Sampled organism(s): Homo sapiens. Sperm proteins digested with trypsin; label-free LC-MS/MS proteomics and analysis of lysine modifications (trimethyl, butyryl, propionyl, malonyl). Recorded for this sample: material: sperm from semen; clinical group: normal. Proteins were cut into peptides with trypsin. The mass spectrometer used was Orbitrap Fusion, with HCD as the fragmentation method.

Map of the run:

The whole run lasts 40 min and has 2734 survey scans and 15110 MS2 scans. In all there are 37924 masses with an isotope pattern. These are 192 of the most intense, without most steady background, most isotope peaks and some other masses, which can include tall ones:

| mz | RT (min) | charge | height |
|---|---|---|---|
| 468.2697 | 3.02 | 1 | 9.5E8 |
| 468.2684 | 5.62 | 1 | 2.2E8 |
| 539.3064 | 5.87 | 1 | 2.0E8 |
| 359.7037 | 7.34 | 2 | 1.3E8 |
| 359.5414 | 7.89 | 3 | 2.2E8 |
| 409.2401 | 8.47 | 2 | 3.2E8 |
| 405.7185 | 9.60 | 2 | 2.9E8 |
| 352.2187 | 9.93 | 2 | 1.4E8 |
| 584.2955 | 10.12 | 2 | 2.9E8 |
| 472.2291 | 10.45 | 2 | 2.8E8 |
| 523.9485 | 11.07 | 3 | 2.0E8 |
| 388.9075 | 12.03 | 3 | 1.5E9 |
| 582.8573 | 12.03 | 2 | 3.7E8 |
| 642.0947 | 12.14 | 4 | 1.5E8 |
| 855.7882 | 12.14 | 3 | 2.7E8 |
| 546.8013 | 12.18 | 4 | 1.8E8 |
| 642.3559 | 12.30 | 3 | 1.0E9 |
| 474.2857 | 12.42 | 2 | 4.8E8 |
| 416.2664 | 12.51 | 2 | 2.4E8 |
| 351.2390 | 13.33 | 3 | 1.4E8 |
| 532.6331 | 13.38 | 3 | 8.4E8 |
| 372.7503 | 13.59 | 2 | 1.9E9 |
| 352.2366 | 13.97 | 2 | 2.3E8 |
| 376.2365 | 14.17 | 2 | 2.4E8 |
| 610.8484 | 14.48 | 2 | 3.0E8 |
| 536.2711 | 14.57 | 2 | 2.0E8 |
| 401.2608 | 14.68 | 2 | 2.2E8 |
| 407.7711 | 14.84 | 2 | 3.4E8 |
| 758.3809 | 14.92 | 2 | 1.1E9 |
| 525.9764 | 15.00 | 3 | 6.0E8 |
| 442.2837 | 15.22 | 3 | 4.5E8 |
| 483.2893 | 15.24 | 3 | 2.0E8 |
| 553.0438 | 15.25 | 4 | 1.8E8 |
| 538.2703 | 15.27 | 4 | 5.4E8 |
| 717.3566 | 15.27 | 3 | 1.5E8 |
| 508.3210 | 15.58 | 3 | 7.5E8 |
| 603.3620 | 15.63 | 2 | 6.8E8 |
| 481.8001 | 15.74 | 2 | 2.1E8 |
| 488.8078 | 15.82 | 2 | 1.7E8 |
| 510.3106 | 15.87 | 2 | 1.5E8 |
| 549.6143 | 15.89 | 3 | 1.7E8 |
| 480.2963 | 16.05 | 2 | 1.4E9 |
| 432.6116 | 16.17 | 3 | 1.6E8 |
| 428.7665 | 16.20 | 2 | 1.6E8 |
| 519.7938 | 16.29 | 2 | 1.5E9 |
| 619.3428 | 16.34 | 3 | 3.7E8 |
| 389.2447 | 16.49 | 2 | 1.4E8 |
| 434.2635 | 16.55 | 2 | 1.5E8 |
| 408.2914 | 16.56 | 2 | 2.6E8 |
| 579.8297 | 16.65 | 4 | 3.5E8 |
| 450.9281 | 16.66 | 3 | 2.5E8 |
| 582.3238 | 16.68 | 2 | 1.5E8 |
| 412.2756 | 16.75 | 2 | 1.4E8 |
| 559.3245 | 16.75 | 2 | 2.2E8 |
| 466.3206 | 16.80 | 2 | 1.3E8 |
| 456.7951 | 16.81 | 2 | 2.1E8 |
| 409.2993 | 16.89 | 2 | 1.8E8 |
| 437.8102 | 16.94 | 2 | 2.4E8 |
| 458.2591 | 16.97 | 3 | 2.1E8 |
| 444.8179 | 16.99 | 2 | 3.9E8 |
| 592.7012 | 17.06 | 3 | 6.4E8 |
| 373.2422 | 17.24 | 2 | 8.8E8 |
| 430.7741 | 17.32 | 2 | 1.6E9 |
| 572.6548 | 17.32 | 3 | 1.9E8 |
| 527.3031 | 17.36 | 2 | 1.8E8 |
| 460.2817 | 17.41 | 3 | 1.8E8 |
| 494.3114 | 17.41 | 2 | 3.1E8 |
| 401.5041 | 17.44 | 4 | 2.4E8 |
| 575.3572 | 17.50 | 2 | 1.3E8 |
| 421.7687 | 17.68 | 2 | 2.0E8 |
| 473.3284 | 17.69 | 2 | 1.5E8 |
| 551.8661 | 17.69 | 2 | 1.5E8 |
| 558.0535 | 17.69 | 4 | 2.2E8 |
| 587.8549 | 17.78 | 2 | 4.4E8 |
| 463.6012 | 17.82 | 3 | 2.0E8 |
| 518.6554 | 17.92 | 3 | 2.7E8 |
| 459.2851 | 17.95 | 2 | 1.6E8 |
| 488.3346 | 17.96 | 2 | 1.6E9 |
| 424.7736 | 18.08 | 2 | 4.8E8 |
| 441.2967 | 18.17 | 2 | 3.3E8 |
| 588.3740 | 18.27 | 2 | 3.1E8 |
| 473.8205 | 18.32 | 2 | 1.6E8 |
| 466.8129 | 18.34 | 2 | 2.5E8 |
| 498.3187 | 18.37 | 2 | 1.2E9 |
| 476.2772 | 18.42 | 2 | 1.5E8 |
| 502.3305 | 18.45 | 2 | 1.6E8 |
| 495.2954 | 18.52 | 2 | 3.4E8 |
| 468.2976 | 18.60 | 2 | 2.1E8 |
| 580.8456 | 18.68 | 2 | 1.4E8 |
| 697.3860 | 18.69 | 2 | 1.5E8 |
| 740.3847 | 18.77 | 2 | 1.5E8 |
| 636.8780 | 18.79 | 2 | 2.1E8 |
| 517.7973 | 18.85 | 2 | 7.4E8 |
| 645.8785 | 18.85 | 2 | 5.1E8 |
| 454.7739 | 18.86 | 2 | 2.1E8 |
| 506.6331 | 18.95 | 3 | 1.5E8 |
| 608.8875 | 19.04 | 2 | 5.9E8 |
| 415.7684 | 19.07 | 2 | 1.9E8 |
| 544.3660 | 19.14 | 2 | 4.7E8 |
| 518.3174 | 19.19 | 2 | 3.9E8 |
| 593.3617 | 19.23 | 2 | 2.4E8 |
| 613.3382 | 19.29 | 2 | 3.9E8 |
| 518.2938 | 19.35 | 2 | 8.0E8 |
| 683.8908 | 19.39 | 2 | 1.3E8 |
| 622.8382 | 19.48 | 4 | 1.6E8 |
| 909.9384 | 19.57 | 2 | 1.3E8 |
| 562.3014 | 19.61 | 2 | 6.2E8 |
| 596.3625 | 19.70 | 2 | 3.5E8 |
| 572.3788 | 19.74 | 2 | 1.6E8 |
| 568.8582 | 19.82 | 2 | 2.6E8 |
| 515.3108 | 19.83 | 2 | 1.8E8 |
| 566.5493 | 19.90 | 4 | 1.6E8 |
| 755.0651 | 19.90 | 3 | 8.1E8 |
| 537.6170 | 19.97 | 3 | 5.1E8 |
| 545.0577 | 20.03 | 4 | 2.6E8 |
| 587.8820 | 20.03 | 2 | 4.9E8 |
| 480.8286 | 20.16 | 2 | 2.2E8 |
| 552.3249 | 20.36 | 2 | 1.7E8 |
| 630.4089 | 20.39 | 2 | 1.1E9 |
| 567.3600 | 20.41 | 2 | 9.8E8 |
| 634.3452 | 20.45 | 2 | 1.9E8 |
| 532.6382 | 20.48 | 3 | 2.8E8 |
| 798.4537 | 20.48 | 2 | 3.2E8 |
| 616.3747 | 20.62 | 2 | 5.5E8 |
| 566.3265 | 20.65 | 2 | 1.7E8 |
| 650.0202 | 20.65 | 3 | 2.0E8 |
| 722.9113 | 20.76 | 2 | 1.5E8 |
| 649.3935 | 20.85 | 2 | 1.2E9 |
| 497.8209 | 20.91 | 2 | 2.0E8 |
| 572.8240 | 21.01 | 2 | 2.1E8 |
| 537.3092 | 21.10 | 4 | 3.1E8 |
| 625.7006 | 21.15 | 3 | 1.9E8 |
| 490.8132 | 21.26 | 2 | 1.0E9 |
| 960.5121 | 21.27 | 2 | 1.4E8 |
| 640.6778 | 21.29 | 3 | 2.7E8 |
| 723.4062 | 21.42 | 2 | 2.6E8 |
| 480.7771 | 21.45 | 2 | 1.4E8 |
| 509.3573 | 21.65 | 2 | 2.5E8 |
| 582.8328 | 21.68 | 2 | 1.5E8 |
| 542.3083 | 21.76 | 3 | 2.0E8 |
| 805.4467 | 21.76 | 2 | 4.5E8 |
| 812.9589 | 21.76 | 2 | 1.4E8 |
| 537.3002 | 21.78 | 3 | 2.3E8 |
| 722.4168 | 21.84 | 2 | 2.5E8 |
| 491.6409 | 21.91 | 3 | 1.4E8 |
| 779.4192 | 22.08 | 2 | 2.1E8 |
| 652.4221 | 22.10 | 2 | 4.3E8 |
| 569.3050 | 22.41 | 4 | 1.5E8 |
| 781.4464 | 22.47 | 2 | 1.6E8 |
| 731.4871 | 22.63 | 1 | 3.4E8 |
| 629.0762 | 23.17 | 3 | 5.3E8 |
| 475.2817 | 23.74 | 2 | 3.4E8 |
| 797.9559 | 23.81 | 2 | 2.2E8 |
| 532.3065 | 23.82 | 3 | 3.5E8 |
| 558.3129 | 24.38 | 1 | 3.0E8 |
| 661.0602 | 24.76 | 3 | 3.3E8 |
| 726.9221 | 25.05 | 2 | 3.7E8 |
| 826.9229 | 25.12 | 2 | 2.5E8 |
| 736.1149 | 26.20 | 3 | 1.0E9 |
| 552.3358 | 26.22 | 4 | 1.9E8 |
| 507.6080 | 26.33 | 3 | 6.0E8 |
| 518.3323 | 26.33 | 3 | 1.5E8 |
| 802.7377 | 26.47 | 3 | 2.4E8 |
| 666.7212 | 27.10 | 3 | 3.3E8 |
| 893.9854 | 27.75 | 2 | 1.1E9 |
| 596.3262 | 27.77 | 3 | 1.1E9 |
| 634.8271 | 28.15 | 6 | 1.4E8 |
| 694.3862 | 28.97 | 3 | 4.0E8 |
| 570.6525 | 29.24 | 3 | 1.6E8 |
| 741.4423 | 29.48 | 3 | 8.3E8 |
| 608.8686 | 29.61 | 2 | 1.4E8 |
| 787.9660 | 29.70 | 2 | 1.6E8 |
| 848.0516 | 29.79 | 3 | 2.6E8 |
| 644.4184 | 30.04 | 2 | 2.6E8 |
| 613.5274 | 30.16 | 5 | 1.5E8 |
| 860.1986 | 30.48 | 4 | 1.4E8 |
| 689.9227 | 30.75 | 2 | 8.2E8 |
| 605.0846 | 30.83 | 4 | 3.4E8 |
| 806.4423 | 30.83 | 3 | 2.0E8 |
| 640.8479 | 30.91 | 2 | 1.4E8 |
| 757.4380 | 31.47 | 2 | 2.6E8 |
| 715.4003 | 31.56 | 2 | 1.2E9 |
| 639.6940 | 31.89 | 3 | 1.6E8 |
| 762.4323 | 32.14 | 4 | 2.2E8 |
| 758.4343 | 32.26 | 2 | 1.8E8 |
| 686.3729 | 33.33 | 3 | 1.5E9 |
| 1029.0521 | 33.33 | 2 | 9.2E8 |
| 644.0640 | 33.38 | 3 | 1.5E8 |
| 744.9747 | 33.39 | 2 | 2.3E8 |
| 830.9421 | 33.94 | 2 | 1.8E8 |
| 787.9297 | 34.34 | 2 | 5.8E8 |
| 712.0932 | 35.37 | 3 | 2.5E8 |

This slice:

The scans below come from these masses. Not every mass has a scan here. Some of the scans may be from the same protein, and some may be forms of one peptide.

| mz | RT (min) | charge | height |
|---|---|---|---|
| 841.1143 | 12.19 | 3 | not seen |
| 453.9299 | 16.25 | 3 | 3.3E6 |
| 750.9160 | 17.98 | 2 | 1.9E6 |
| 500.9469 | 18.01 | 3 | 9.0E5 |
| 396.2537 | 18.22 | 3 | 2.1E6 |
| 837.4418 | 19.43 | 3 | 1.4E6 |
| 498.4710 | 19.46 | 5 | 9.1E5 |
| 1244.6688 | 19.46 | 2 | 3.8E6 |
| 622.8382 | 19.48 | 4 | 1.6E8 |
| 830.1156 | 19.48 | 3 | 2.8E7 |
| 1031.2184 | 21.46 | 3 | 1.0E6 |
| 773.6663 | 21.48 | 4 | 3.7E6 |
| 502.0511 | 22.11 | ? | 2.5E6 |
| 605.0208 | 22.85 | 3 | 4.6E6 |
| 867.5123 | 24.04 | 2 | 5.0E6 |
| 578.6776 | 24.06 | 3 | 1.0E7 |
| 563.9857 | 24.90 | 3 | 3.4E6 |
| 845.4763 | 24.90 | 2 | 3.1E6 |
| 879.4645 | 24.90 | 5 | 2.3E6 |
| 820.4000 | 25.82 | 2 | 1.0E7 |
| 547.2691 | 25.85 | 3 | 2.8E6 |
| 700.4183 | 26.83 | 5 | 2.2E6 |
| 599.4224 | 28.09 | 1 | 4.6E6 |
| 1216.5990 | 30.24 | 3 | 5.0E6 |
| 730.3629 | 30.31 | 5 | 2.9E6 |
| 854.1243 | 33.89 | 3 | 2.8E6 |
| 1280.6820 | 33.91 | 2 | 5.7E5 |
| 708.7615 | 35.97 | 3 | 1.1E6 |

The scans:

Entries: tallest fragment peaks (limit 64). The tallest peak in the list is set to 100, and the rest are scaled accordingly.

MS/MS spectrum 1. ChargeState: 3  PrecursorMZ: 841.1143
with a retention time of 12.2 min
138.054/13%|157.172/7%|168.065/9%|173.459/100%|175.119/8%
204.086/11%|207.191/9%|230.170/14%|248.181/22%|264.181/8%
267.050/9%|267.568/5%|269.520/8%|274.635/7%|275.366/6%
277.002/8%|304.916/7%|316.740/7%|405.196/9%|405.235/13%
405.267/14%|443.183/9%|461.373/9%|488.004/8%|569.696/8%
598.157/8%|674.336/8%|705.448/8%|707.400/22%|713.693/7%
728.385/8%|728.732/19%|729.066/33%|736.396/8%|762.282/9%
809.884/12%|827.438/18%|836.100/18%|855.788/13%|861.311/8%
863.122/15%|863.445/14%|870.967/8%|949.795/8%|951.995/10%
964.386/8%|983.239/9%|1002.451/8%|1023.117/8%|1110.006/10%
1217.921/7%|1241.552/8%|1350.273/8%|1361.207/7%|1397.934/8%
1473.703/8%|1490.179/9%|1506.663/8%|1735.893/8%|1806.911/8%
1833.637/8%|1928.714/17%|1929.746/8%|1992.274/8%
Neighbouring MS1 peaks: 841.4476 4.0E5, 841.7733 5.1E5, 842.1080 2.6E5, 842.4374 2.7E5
Call: no peptide assigned

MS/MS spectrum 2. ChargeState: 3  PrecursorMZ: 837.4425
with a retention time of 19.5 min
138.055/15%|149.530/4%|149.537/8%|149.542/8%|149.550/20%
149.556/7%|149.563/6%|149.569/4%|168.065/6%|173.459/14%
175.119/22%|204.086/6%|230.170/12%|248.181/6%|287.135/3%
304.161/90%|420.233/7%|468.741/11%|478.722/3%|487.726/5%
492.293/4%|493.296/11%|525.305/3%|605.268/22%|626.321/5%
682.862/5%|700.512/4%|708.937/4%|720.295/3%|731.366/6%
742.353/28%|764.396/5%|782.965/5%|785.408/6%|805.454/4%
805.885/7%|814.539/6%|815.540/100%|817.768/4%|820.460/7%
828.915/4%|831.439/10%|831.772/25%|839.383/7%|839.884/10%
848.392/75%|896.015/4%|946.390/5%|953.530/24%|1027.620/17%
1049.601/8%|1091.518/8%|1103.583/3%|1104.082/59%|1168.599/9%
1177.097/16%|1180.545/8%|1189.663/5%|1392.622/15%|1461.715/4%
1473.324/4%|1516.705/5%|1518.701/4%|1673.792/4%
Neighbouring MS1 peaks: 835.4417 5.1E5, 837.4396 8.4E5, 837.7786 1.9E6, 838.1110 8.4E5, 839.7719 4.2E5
Call: [TMT6plex]-IK[TMT6plex]DPDASK[TMT6plex]PEDWDER and a sodium ion in place of a proton (+21.982 Da), position not fixed by the fragments 0.90
Annotation: 815.54 -> b3+ | 304.16 -> y2+ | 848.39 -> y12++ | 1104.08 -> b13++ | 831.77 -> prec-NH3+++ | 953.53 -> b11++ | 605.27 -> y4+ | 175.12 -> y1+ | 230.17 -> cleaved tag | 831.44 -> prec-H2O+++ | 839.88 -> y12-NH3++ | 1168.60 -> b14++ | 1049.60 -> b5+ | 839.38 -> y12-H2O++ | 731.37 -> y10++ | 1189.66 -> b7-H2O+ | 782.97 -> b8++ | 946.39 -> y7+ | 896.02 -> b10++ | 1461.72 -> y10+ | 700.51 -> b2+ | 720.30 -> y5+ | 525.31 -> b5++ | 287.14 -> y2-NH3+

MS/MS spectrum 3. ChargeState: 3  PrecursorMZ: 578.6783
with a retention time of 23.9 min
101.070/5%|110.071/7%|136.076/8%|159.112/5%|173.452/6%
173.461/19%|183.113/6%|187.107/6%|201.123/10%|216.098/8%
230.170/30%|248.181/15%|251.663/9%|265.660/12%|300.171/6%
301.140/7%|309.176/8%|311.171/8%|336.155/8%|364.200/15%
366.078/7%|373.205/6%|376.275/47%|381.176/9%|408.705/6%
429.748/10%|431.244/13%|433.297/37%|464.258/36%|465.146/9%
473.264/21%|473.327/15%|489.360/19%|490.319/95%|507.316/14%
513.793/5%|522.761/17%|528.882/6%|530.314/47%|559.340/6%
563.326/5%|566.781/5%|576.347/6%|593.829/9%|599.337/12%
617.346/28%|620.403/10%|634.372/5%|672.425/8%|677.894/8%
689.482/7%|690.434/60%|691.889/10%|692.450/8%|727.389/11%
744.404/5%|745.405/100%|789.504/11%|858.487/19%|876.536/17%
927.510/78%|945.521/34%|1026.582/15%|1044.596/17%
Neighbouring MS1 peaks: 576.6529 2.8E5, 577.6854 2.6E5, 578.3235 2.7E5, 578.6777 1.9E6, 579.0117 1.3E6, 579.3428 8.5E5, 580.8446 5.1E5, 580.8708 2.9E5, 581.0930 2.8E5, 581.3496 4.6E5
Call: [TMT6plex]-NSVSQISVLSGGK[TMT6plex] 0.99
Annotation: 745.41 -> b5+ | 490.32 -> y3+ | 927.51 -> b7-H2O+ | 690.43 -> y5+ | 530.31 -> b3+ | 376.28 -> y1+ | 433.30 -> y2+ | 945.52 -> b7+ | 230.17 -> cleaved tag | 617.35 -> b4+ | 858.49 -> b6+ | 876.54 -> y7+ | 1044.60 -> b8+ | 1026.58 -> b8-H2O+ | 431.24 -> b2+ | 599.34 -> b4-H2O+ | 789.50 -> y6+ | 727.39 -> b5-H2O+ | 201.12 -> internal IS | 216.10 -> internal SQ | 672.43 -> y5-H2O+ | 183.11 -> internal IS-H2O | 187.11 -> internal SV | 559.34 -> y9++ | 101.07 -> imm Q | 159.11 -> internal SV-CO

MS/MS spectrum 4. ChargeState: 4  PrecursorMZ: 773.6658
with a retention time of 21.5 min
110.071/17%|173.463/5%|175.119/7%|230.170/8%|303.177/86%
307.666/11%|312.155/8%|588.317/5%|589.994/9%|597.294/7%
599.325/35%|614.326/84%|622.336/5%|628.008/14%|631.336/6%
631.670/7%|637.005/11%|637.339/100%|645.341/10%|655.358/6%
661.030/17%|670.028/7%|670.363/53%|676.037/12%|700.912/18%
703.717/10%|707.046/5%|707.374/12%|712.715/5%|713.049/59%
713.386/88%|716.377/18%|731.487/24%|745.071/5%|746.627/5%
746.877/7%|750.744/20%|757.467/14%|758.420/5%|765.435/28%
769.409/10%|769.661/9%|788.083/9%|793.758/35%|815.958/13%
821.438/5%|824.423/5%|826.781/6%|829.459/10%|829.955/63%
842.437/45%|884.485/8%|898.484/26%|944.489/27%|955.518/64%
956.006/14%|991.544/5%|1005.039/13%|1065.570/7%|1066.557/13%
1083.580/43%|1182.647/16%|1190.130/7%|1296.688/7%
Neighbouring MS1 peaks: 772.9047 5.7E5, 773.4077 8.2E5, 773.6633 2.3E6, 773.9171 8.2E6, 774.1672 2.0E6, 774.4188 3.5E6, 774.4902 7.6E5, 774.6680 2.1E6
Call: [TMT6plex]-ETQGALDVK[TMT6plex]EEHNVQLEVPVDQR 0.99
Annotation: 637.34 -> b13+++ | 713.39 -> b15+++ isotope | 303.18 -> y2+ | 614.33 -> y5+ | 955.52 -> y8+ | 829.96 -> b11++ | 713.05 -> b15+++ | 670.36 -> b14+++ | 842.44 -> y7+ | 1083.58 -> y9+ | 599.33 -> b12+++ | 793.76 -> b17+++ | 765.44 -> b10++ | 944.49 -> b7+ | 898.48 -> b12++ | 750.74 -> b16+++ | 716.38 -> b5+ | 700.91 -> b9++ | 110.07 -> imm H | 1182.65 -> y10+ | 1066.56 -> y9-NH3+ | 1005.04 -> b14++ | 307.67 -> y5++ | 829.46 -> b6+ | 645.34 -> b4+ | 769.41 -> prec-NH3++++ | 769.66 -> prec-NH3++++ isotope | 230.17 -> cleaved tag | 312.16 -> internal PVD | 1296.69 -> y11+ | 1190.13 -> b17++ | 175.12 -> y1+ | 1065.57 -> y9-H2O+ | 597.29 -> y5-NH3+ | 826.78 -> b18+++ | 821.44 -> b11-NH3++ | 824.42 -> y7-H2O+ | 588.32 -> b3+

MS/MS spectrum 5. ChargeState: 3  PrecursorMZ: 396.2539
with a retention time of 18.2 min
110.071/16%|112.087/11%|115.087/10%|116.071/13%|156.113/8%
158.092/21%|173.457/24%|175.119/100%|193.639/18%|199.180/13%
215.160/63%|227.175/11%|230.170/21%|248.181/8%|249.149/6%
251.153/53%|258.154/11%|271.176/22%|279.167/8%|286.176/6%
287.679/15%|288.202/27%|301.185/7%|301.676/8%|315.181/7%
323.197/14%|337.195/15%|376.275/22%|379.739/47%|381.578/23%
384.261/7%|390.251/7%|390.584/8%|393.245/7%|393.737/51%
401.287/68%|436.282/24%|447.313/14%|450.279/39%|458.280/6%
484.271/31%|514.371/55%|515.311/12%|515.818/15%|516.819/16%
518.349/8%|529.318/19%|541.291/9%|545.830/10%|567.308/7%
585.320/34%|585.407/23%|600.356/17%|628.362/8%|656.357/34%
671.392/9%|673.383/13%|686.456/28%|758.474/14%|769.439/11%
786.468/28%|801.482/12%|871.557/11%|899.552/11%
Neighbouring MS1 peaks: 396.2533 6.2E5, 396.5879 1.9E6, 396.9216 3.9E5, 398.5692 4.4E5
Call: [TMT6plex]-RDTALLLR 0.99
Annotation: 175.12 -> y1+ | 401.29 -> y3+ | 514.37 -> y4+ | 251.15 -> b2++ | 393.74 -> b5++ | 450.28 -> b6++ | 585.32 -> b3-NH3+ | 656.36 -> b4-NH3+ | 484.27 -> b2-NH3+ | 686.46 -> y6+ | 786.47 -> b5+ | 288.20 -> y2+ | 585.41 -> y5+ | 271.18 -> y2-NH3+ | 158.09 -> y1-NH3+ | 230.17 -> cleaved tag | 193.64 -> b1++ | 337.20 -> b4++ | 758.47 -> a5+ | 673.38 -> b4+ | 199.18 -> internal LL-CO | 801.48 -> y7+ | 769.44 -> b5-NH3+ | 899.55 -> b6+ | 112.09 -> imm R-NH3 | 871.56 -> a6+ | 227.18 -> internal LL | 390.58 -> prec-H2O+++ isotope | 301.68 -> b3++ | 384.26 -> y3-NH3+ | 390.25 -> prec-H2O+++ | 286.18 -> internal TAL

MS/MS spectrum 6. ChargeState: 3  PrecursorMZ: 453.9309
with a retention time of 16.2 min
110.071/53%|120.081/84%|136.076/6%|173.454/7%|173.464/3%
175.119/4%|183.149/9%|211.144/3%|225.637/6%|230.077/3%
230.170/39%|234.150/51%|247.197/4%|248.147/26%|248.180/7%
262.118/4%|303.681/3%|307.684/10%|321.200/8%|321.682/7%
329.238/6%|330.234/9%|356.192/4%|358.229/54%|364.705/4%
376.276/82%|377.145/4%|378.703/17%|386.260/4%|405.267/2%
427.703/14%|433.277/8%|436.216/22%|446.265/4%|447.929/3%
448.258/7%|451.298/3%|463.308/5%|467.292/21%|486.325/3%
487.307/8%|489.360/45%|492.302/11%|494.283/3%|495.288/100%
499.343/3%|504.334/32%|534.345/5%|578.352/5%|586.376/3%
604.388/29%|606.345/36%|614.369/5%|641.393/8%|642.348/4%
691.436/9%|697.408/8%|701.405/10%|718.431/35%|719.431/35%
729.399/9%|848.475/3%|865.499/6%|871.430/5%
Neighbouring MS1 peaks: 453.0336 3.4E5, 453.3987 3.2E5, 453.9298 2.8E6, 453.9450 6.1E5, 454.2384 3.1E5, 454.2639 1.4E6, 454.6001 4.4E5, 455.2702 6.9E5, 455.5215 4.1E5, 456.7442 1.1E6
Call: [TMT6plex]-QHFNDLK[TMT6plex] 0.99
Annotation: 495.29 -> b2+ | 120.08 -> imm F | 376.28 -> y1+ | 358.23 -> b1+ | 110.07 -> imm H | 489.36 -> y2+ | 230.17 -> cleaved tag | 718.43 -> y4+ | 604.39 -> y3+ | 248.15 -> b2++ | 436.22 -> b5++ | 467.29 -> a2+ | 378.70 -> b4++ | 427.70 -> b5-NH3++ | 701.41 -> y4-NH3+ | 330.23 -> a1+ | 448.26 -> prec-NH3+++ | 321.68 -> b3++ | 865.50 -> y5+ | 871.43 -> b5+ | 262.12 -> internal FN | 377.15 -> internal FND | 586.38 -> y3-H2O+ | 848.48 -> y5-NH3+ | 447.93 -> prec-H2O+++ | 230.08 -> internal ND

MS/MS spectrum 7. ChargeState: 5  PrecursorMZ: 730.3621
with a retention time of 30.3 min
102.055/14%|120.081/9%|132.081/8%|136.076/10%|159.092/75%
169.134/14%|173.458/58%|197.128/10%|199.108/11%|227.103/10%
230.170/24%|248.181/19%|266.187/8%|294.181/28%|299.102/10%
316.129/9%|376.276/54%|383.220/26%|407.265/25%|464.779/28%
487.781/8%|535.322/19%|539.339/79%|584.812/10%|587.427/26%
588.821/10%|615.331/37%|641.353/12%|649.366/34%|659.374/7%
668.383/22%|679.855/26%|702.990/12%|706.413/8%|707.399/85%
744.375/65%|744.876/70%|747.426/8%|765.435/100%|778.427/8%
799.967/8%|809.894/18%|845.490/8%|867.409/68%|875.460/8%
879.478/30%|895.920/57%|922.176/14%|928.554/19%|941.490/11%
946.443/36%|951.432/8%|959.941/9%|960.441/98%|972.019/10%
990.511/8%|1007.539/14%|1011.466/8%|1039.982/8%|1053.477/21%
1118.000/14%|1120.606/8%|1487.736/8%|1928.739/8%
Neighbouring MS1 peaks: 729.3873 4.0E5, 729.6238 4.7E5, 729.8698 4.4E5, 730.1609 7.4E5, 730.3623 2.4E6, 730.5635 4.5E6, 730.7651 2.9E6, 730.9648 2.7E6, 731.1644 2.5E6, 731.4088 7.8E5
Call: [TMT6plex]-K[TMT6plex]PEDWDEEMDGEWEPPVIQNPEYK[TMT6plex] 0.99
Annotation: 765.44 -> y4+ | 960.44 -> b12++ | 707.40 -> y10++ | 539.34 -> y2+ | 159.09 -> imm W | 744.88 -> b8++ isotope | 867.41 -> b10++ | 744.38 -> b8++ | 895.92 -> b11++ | 376.28 -> y1+ | 615.33 -> b6++ | 649.37 -> internal PPVIQN | 879.48 -> y5+ | 294.18 -> internal PPV | 464.78 -> b4++ | 587.43 -> b1+ | 383.22 -> y4++ | 679.86 -> b7++ | 407.27 -> b3++ | 230.17 -> cleaved tag | 668.38 -> y3+ | 1053.48 -> b13++ | 535.32 -> internal PPVIQ | 928.55 -> b4+ | 809.89 -> b9++ | 102.06 -> imm E | 1118.00 -> b14++ | 169.13 -> internal PV-CO | 1007.54 -> y6+ | 199.11 -> internal PE-CO | 136.08 -> imm Y | 227.10 -> internal PE | 197.13 -> internal PV | 316.13 -> internal EW | 990.51 -> y6-NH3+ | 951.43 -> b12-H2O++ | 1487.74 -> b8+ | 747.43 -> y4-H2O+

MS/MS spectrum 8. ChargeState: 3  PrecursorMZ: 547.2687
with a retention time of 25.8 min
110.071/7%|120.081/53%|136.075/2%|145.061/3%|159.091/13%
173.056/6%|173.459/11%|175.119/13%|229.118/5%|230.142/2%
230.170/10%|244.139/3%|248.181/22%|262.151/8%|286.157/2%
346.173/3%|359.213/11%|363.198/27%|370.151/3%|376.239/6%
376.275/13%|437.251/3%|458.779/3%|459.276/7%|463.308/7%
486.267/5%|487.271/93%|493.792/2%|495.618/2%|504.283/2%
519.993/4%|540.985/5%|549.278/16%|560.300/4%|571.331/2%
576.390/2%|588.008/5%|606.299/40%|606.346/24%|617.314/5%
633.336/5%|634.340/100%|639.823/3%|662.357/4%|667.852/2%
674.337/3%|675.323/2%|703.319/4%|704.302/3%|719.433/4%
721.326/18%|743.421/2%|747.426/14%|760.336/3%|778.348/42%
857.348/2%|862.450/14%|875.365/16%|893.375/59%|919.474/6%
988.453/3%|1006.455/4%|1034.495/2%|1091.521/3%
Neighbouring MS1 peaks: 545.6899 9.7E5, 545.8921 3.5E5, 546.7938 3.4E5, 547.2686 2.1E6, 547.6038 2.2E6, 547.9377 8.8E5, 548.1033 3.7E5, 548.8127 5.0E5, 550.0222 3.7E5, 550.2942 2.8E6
Call: [TMT6plex]-EQFLDGDGWTSR 0.99
Annotation: 634.34 -> b3+ | 487.27 -> b2+ | 893.38 -> y8+ | 120.08 -> imm F | 778.35 -> y7+ | 606.30 -> y5+ | 363.20 -> y3+ | 606.35 -> a3+ | 721.33 -> y6+ | 875.37 -> y8-H2O+ | 549.28 -> y4+ | 862.45 -> b5+ | 747.43 -> b4+ | 175.12 -> y1+ | 159.09 -> imm W | 359.21 -> b1+ | 230.17 -> cleaved tag | 262.15 -> y2+ | 459.28 -> a2+ | 173.06 -> internal DG | 919.47 -> b6+ | 229.12 -> internal LD | 617.31 -> b3-NH3+ | 1006.46 -> y9+ | 719.43 -> a4+ | 703.32 -> y6-H2O+ | 145.06 -> internal DG-CO | 1091.52 -> b8+ | 346.17 -> y3-NH3+ | 760.34 -> y7-H2O+ | 988.45 -> y9-H2O+ | 244.14 -> y2-H2O+ | 704.30 -> y6-NH3+ | 1034.50 -> b7+

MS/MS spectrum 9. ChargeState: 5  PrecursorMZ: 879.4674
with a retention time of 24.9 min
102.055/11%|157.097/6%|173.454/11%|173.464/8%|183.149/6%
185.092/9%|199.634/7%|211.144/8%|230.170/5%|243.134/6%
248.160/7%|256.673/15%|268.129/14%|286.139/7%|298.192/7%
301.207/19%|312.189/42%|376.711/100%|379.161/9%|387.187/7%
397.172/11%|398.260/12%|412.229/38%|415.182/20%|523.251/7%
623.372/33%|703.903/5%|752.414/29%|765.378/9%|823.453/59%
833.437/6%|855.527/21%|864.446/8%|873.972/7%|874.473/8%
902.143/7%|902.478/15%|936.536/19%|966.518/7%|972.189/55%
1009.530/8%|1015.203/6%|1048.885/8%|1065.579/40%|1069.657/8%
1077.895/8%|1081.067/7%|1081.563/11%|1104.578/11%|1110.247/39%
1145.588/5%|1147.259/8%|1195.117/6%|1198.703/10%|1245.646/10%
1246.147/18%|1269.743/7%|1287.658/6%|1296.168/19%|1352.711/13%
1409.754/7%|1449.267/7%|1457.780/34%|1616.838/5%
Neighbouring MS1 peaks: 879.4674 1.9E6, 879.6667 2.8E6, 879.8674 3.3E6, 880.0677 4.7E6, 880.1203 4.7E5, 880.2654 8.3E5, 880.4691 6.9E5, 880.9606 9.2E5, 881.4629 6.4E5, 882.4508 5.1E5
Call: [TMT6plex]-APPQEALEPSTEPLLTTVEEREPENHAETLPEK[TMT6plex]PR 0.99
Annotation: 823.45 -> b6+ | 972.19 -> y23+++ | 1065.58 -> b8+ | 1110.25 -> y27+++ | 1457.78 -> y23++ | 623.37 -> b4+ | 752.41 -> b5+ | 855.53 -> y5+ | 415.18 -> internal EPST | 1296.17 -> y20++ | 936.54 -> b7+ | 301.21 -> b1+ | 1246.15 -> y19++ isotope | 902.48 -> y21+++ isotope | 268.13 -> internal PST-H2O | 1352.71 -> y21++ | 398.26 -> b2+ | 102.06 -> imm E | 1081.56 -> y16++ isotope | 1245.65 -> y19++ | 1198.70 -> y8+ | 185.09 -> internal PS | 211.14 -> internal PL | 1077.90 -> y26+++ | 1069.66 -> y7+ | 874.47 -> y13++ isotope | 864.45 -> y20+++ | 1048.89 -> y25+++ | 1269.74 -> y9+ | 1449.27 -> y23-NH3++ | 286.14 -> internal PST | 902.14 -> y21+++ | 523.25 -> internal PPQEA | 1081.07 -> y16++ | 873.97 -> y13++ | 243.13 -> internal LE | 157.10 -> internal PS-CO | 183.15 -> internal PL-CO | 1195.12 -> y18++ | 1015.20 -> y24+++ | 1287.66 -> y20-NH3++ | 230.17 -> cleaved tag | 703.90 -> y10++ | 1145.59 -> y17++

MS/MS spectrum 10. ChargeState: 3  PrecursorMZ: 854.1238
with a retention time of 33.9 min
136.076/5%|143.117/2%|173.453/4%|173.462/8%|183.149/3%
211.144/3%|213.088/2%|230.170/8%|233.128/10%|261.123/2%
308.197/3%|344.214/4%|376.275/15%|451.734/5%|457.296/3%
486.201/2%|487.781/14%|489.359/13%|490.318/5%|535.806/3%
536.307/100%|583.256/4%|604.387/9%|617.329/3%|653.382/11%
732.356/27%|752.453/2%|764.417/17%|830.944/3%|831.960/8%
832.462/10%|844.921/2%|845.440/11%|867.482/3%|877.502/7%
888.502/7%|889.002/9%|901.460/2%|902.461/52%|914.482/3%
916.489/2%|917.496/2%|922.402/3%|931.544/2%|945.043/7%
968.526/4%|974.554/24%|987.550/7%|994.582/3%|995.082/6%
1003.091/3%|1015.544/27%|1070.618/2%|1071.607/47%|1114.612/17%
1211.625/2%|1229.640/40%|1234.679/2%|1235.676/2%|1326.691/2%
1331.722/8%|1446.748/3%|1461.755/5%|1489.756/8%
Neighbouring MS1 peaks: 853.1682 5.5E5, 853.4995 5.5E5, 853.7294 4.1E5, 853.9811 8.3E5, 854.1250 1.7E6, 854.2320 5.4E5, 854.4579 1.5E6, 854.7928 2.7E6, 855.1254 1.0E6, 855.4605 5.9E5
Call: [TMT6plex]-NLC[Carbamidomethyl]DLGIVDPYPPLC[Carbamidomethyl]DIK[TMT6plex] 0.99
Annotation: 536.31 -> y7++ | 902.46 -> b6+ | 1071.61 -> y7+ | 1229.64 -> b9+ | 1015.54 -> b7+ | 732.36 -> b4+ | 974.55 -> y6+ | 1114.61 -> b8+ | 764.42 -> y4+ | 376.28 -> y1+ | 487.78 -> y6++ | 489.36 -> y2+ | 845.44 -> b5+ | 233.13 -> internal PY-CO | 604.39 -> y3+ | 230.17 -> cleaved tag | 1331.72 -> y9+ | 1489.76 -> b11+ | 987.55 -> a7+ | 877.50 -> y5+ | 136.08 -> imm Y | 1461.76 -> a11+ | 583.26 -> internal PPLC[Carbamidomethyl]D | 344.21 -> b1+ | 457.30 -> b2+ | 183.15 -> internal PL-CO | 617.33 -> b3+ | 211.14 -> internal PL | 1446.75 -> y10+ | 308.20 -> internal PPL | 261.12 -> internal PY | 213.09 -> internal DP | 1235.68 -> y8+ isotope | 1234.68 -> y8+ | 486.20 -> internal PLC[Carbamidomethyl]D | 1211.63 -> b9-H2O+ | 1326.69 -> b10+

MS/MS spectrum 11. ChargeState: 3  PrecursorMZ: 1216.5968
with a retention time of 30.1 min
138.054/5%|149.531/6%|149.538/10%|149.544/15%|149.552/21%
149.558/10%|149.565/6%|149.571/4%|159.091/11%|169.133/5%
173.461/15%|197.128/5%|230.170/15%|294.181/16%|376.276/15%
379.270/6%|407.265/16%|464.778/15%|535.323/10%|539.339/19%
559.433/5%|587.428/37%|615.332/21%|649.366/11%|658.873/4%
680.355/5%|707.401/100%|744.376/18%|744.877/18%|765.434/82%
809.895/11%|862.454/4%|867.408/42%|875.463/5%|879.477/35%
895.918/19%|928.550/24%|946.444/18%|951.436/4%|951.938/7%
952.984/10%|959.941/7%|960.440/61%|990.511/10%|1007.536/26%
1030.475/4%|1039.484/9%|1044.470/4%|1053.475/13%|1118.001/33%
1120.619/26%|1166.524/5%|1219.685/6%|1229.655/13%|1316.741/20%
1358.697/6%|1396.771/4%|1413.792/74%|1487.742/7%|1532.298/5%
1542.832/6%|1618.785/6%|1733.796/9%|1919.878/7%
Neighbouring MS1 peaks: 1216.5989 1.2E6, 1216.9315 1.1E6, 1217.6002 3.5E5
The same neutral mass as scan 7, at another charge and at about the same time. The peaks in common include scan 7's b13++, b14++, y1+, y2+, y4+, y5+, y6+ and y10++.
Call: [TMT6plex]-K[TMT6plex]PEDWDEEMDGEWEPPVIQNPEYK[TMT6plex] 0.99
Annotation: 707.40 -> y10++ | 765.43 -> y4+ | 1413.79 -> y10+ | 960.44 -> b12++ | 867.41 -> b10++ | 587.43 -> b1+ | 879.48 -> y5+ | 1118.00 -> b14++ | 1007.54 -> y6+ | 1120.62 -> y7+ | 928.55 -> b4+ | 615.33 -> b6++ | 1316.74 -> y9+ | 895.92 -> b11++ | 539.34 -> y2+ | 744.88 -> b8++ isotope | 744.38 -> b8++ | 294.18 -> internal PPV | 407.27 -> b3++ | 230.17 -> cleaved tag | 464.78 -> b4++ | 376.28 -> y1+ | 1229.66 -> b6+ | 1053.48 -> b13++ | 809.90 -> b9++ | 649.37 -> internal PPVIQN | 159.09 -> imm W | 535.32 -> internal PPVIQ | 990.51 -> y6-NH3+ | 1733.80 -> b10+ | 1919.88 -> b12+ | 951.94 -> b12-H2O++ isotope | 1487.74 -> b8+ | 1618.79 -> b9+ | 1358.70 -> b7+ | 1542.83 -> y11+ | 1219.69 -> y8+ | 197.13 -> internal PV | 559.43 -> a1+ | 1166.52 -> b15++ | 169.13 -> internal PV-CO | 862.45 -> y5-NH3+ | 1044.47 -> b13-H2O++ | 1396.77 -> y10-NH3+ | 951.44 -> b12-H2O++ | 658.87 -> y9++

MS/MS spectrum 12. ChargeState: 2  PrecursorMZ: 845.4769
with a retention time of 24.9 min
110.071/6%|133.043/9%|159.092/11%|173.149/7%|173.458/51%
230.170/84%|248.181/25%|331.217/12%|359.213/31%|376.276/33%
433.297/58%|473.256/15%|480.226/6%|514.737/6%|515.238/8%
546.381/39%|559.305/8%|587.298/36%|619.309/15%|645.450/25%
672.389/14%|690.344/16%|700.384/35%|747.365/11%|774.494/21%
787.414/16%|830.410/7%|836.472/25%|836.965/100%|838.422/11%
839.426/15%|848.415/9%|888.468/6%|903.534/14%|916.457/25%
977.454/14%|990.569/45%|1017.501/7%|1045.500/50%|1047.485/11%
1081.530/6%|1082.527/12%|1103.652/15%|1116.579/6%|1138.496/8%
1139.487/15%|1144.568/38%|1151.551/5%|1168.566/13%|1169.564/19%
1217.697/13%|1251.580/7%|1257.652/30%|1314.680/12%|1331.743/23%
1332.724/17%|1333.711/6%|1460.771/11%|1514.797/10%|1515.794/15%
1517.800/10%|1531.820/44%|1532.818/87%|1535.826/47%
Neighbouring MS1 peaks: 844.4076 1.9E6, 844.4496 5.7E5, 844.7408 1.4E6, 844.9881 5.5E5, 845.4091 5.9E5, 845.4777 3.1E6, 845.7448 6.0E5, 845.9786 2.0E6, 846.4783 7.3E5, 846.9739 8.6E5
Call: [TMT6plex]-ENNLSEEVLGK[TMT6plex] 0.99
Annotation: 836.97 -> prec-NH3++ | 230.17 -> cleaved tag | 433.30 -> y2+ | 1045.50 -> b7+ | 990.57 -> y7+ | 546.38 -> y3+ | 1144.57 -> b8+ | 587.30 -> b3+ | 700.38 -> b4+ | 376.28 -> y1+ | 359.21 -> b1+ | 1257.65 -> b9+ | 836.47 -> prec-H2O++ | 916.46 -> b6+ | 645.45 -> y4+ | 1331.74 -> y10+ | 774.49 -> y5+ | 787.41 -> b5+ | 1103.65 -> y8+ | 473.26 -> b2+ | 672.39 -> a4+ | 903.53 -> y6+ | 1217.70 -> y9+ | 331.22 -> a1+ | 1314.68 -> b10+ | 559.31 -> a3+ | 1017.50 -> a7+ | 888.47 -> a6+ | 1116.58 -> a8+

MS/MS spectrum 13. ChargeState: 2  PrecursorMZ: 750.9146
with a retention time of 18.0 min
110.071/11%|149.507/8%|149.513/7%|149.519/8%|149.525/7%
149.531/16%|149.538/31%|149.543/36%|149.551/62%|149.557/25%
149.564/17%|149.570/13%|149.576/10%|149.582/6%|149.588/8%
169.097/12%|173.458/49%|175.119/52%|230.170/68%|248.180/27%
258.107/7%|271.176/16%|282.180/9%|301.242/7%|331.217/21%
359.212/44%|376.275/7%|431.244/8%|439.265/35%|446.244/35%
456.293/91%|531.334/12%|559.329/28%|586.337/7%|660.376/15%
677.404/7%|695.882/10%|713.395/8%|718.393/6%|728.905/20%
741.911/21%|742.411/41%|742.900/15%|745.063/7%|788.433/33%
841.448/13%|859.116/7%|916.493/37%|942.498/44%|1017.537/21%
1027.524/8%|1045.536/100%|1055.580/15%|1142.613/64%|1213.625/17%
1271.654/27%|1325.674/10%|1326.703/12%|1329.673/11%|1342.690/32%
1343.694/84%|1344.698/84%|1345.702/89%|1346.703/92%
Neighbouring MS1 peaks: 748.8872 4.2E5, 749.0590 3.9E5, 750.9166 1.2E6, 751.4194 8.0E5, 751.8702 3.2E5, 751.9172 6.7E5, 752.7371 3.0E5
Call: [TMT6plex]-ESITQQEPALR 0.99
Annotation: 1045.54 -> b7+ | 456.29 -> y4+ | 230.17 -> cleaved tag | 1142.61 -> y10+ | 175.12 -> y1+ | 359.21 -> b1+ | 942.50 -> y8+ | 916.49 -> b6+ | 439.27 -> y4-NH3+ | 446.24 -> b2+ | 788.43 -> b5+ | 559.33 -> b3+ | 331.22 -> a1+ | 1017.54 -> a7+ | 741.91 -> prec-H2O++ | 1213.63 -> b9+ | 271.18 -> y2-NH3+ | 1055.58 -> y9+ | 660.38 -> b4+ | 841.45 -> y7+ | 1326.70 -> b10+ | 169.10 -> internal PA | 531.33 -> a3+ | 282.18 -> internal PAL | 1027.52 -> b7-H2O+ | 713.40 -> y6+ | 258.11 -> internal QE

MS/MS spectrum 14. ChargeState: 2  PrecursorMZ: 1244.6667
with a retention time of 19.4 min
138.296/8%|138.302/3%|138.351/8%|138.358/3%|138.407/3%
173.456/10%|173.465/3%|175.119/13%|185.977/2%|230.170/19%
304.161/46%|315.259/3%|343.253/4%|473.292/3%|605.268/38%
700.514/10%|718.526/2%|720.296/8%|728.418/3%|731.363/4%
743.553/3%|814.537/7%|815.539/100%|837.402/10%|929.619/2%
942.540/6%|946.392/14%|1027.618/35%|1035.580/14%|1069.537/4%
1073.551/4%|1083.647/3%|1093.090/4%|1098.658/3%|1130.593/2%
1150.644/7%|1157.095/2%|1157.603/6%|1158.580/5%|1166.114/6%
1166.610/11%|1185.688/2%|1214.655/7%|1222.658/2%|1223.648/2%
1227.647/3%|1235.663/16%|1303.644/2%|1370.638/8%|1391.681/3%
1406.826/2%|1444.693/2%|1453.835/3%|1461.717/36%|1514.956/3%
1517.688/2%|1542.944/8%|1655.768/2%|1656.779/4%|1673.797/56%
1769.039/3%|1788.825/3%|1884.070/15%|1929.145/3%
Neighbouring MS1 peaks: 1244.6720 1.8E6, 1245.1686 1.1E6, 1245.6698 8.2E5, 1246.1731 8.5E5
Compared with scan 2, this peptide measures about 21.99 Da lighter. Recurring here: scan 2's b3+, y1+, y2+, y4+, y5+, y7+, y10+ and y10++. Shifted by that mass, divided by the ion's charge: that scan's b5+ to 1027.62, b11++ to 942.54, b13++ to 1093.09, b14++ to 1157.60, y12++ to 837.40.
Call: [TMT6plex]-IK[TMT6plex]DPDASK[TMT6plex]PEDWDER 0.99
Annotation: 815.54 -> b3+ | 1673.80 -> y12+ | 304.16 -> y2+ | 605.27 -> y4+ | 1461.72 -> y10+ | 1027.62 -> b5+ | 230.17 -> cleaved tag | 1235.66 -> prec-H2O++ | 1884.07 -> b11+ | 1035.58 -> b12++ | 946.39 -> y7+ | 175.12 -> y1+ | 837.40 -> y12++ | 700.51 -> b2+ | 1542.94 -> b8+ | 720.30 -> y5+ | 942.54 -> b11++ | 1157.60 -> b14++ | 1073.55 -> y14++ | 343.25 -> b1+ | 1656.78 -> y12-NH3+ | 1093.09 -> b13++ | 731.36 -> y10++ | 1788.83 -> y13+ | 473.29 -> internal K[TMT6plex]D | 315.26 -> a1+ | 728.42 -> internal PDASK[TMT6plex] | 1098.66 -> b6+ | 1514.96 -> a8+ | 1769.04 -> b10+ | 1444.69 -> y10-NH3+ | 1185.69 -> b7+ | 1303.64 -> y8+

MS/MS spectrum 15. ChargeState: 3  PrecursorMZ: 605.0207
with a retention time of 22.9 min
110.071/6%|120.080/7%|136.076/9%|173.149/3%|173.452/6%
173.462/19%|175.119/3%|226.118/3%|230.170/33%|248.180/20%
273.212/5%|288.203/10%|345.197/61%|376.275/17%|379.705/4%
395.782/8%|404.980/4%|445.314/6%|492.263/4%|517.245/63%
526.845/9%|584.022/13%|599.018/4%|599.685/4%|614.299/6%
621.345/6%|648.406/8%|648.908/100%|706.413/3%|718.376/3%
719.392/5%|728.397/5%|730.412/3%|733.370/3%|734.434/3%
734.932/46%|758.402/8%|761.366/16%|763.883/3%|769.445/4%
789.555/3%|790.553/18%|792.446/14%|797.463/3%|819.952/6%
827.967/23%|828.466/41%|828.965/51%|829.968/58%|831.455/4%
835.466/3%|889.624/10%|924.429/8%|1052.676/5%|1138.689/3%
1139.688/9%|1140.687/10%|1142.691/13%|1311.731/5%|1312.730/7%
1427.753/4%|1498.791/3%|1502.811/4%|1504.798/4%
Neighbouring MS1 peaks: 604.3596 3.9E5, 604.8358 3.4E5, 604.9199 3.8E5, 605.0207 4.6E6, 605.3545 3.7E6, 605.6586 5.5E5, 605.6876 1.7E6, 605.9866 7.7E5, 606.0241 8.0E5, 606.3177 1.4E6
Call: [TMT6plex]-N[Deamidated]GDPFYVGK[TMT6plex]K[TMT6plex] 0.99
Annotation: 648.91 -> y7++ | 517.25 -> b3+ | 345.20 -> b1+ | 734.93 -> y9++ | 230.17 -> cleaved tag | 790.55 -> y3+ | 376.28 -> y1+ | 761.37 -> b5+ | 889.62 -> y4+ | 526.85 -> y5++ | 136.08 -> imm Y | 395.78 -> y3++ | 924.43 -> b6+ | 120.08 -> imm F | 445.31 -> y4++ | 614.30 -> b4+ | 719.39 -> b9++ | 1052.68 -> y5+ | 599.02 -> prec-H2O+++ | 733.37 -> a5+

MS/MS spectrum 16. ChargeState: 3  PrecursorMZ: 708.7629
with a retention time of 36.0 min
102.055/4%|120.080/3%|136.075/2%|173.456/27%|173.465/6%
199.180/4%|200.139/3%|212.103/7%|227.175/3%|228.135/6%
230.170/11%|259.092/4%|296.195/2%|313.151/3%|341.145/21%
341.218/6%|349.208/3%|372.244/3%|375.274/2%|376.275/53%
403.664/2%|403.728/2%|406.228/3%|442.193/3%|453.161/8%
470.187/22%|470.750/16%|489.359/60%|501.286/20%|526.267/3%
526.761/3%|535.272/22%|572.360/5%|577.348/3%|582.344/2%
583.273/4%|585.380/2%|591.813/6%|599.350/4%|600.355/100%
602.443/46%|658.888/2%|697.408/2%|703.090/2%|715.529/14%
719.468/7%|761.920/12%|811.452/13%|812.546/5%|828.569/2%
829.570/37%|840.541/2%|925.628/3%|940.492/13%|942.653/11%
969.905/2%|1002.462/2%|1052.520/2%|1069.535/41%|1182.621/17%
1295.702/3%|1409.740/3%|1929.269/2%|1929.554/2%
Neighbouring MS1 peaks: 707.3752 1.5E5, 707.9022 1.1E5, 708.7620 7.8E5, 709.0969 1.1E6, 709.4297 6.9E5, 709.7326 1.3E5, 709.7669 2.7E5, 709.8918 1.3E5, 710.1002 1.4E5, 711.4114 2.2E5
Call: [TMT6plex]-AAEVPNEELINLLLK[TMT6plex] 0.99
Annotation: 600.36 -> b4+ | 489.36 -> y2+ | 376.28 -> y1+ | 602.44 -> y3+ | 1069.54 -> b8+ | 829.57 -> y5+ | 470.19 -> internal PNEE | 341.15 -> internal PNE | 501.29 -> b3+ | 1182.62 -> b9+ | 715.53 -> y4+ | 940.49 -> b7+ | 811.45 -> b6+ | 230.17 -> cleaved tag | 942.65 -> y6+ | 212.10 -> internal PN | 341.22 -> internal LIN | 228.14 -> internal IN | 812.55 -> y5-NH3+ | 572.36 -> a4+ | 102.06 -> imm E | 259.09 -> internal EE | 583.27 -> internal PNEEL | 199.18 -> internal LI-CO | 200.14 -> internal IN-CO | 1295.70 -> b10+ | 925.63 -> y6-NH3+ | 372.24 -> b2+ | 1409.74 -> b11+ | 227.18 -> internal LI | 703.09 -> prec-NH3+++ | 582.34 -> b4-H2O+ | 697.41 -> b5+

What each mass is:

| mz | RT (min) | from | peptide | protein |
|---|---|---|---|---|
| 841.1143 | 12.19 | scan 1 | unknown | - |
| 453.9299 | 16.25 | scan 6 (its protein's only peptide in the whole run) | [TMT6plex]-QHFNDLK[TMT6plex] | CRLF3 (rests on one peptide) |
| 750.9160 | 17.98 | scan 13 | [TMT6plex]-ESITQQEPALR | LIPE |
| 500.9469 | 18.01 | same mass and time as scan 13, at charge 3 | [TMT6plex]-ESITQQEPALR | LIPE |
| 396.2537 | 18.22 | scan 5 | [TMT6plex]-RDTALLLR | LIPE |
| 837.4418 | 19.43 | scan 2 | [TMT6plex]-IK[TMT6plex]DPDASK[TMT6plex]PEDWDER and a sodium ion in place of a proton (+21.982 Da), position not fixed by the fragments | CALR |
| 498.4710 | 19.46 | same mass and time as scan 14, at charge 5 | [TMT6plex]-IK[TMT6plex]DPDASK[TMT6plex]PEDWDER | CALR |
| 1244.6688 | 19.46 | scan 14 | [TMT6plex]-IK[TMT6plex]DPDASK[TMT6plex]PEDWDER | CALR |
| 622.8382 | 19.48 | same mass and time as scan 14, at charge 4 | [TMT6plex]-IK[TMT6plex]DPDASK[TMT6plex]PEDWDER | CALR |
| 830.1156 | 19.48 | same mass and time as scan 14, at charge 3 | [TMT6plex]-IK[TMT6plex]DPDASK[TMT6plex]PEDWDER | CALR |
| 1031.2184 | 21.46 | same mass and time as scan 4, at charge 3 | [TMT6plex]-ETQGALDVK[TMT6plex]EEHNVQLEVPVDQR | DCDC2C |
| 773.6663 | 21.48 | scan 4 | [TMT6plex]-ETQGALDVK[TMT6plex]EEHNVQLEVPVDQR | DCDC2C |
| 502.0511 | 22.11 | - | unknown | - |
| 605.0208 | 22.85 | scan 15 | [TMT6plex]-N[Deamidated]GDPFYVGK[TMT6plex]K[TMT6plex] | DCDC2C |
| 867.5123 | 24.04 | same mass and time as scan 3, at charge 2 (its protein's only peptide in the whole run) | [TMT6plex]-NSVSQISVLSGGK[TMT6plex] | ARPC1B (rests on one peptide) |
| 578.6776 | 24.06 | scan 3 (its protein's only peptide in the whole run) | [TMT6plex]-NSVSQISVLSGGK[TMT6plex] | ARPC1B (rests on one peptide) |
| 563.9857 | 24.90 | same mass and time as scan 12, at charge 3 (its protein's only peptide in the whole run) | [TMT6plex]-ENNLSEEVLGK[TMT6plex] | DLGAP4 (rests on one peptide) |
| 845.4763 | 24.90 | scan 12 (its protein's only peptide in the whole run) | [TMT6plex]-ENNLSEEVLGK[TMT6plex] | DLGAP4 (rests on one peptide) |
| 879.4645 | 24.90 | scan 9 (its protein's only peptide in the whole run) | [TMT6plex]-APPQEALEPSTEPLLTTVEEREPENHAETLPEK[TMT6plex]PR | SPATA32 (rests on one peptide) |
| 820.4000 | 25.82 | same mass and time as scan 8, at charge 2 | [TMT6plex]-EQFLDGDGWTSR | CALR |
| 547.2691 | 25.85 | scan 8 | [TMT6plex]-EQFLDGDGWTSR | CALR |
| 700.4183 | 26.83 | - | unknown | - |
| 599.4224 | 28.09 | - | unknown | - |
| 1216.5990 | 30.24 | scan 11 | [TMT6plex]-K[TMT6plex]PEDWDEEMDGEWEPPVIQNPEYK[TMT6plex] | CALR |
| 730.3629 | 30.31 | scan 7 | [TMT6plex]-K[TMT6plex]PEDWDEEMDGEWEPPVIQNPEYK[TMT6plex] | CALR |
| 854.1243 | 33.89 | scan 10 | [TMT6plex]-NLC[Carbamidomethyl]DLGIVDPYPPLC[Carbamidomethyl]DIK[TMT6plex] | METAP2 |
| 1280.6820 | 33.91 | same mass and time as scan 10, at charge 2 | [TMT6plex]-NLC[Carbamidomethyl]DLGIVDPYPPLC[Carbamidomethyl]DIK[TMT6plex] | METAP2 |
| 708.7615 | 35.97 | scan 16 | [TMT6plex]-AAEVPNEELINLLLK[TMT6plex] | VPS13C |

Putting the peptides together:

- Scans 2, 7, 8, 11 and 14: 3 peptides of Calreticulin (CALR, P27797). These scans cover residues 25-36, 208-222 and 249-272 of its 417 residues.
- Scans 4 and 15: 2 peptides of Doublecortin domain-containing protein 2C (DCDC2C, A8MYV0). These scans cover residues 23-32 and 297-319 of its 364 residues.
- Scans 5 and 13: 2 peptides of Hormone-sensitive lipase (LIPE, Q05469). These scans cover residues 122-132 and 811-818 of its 1076 residues.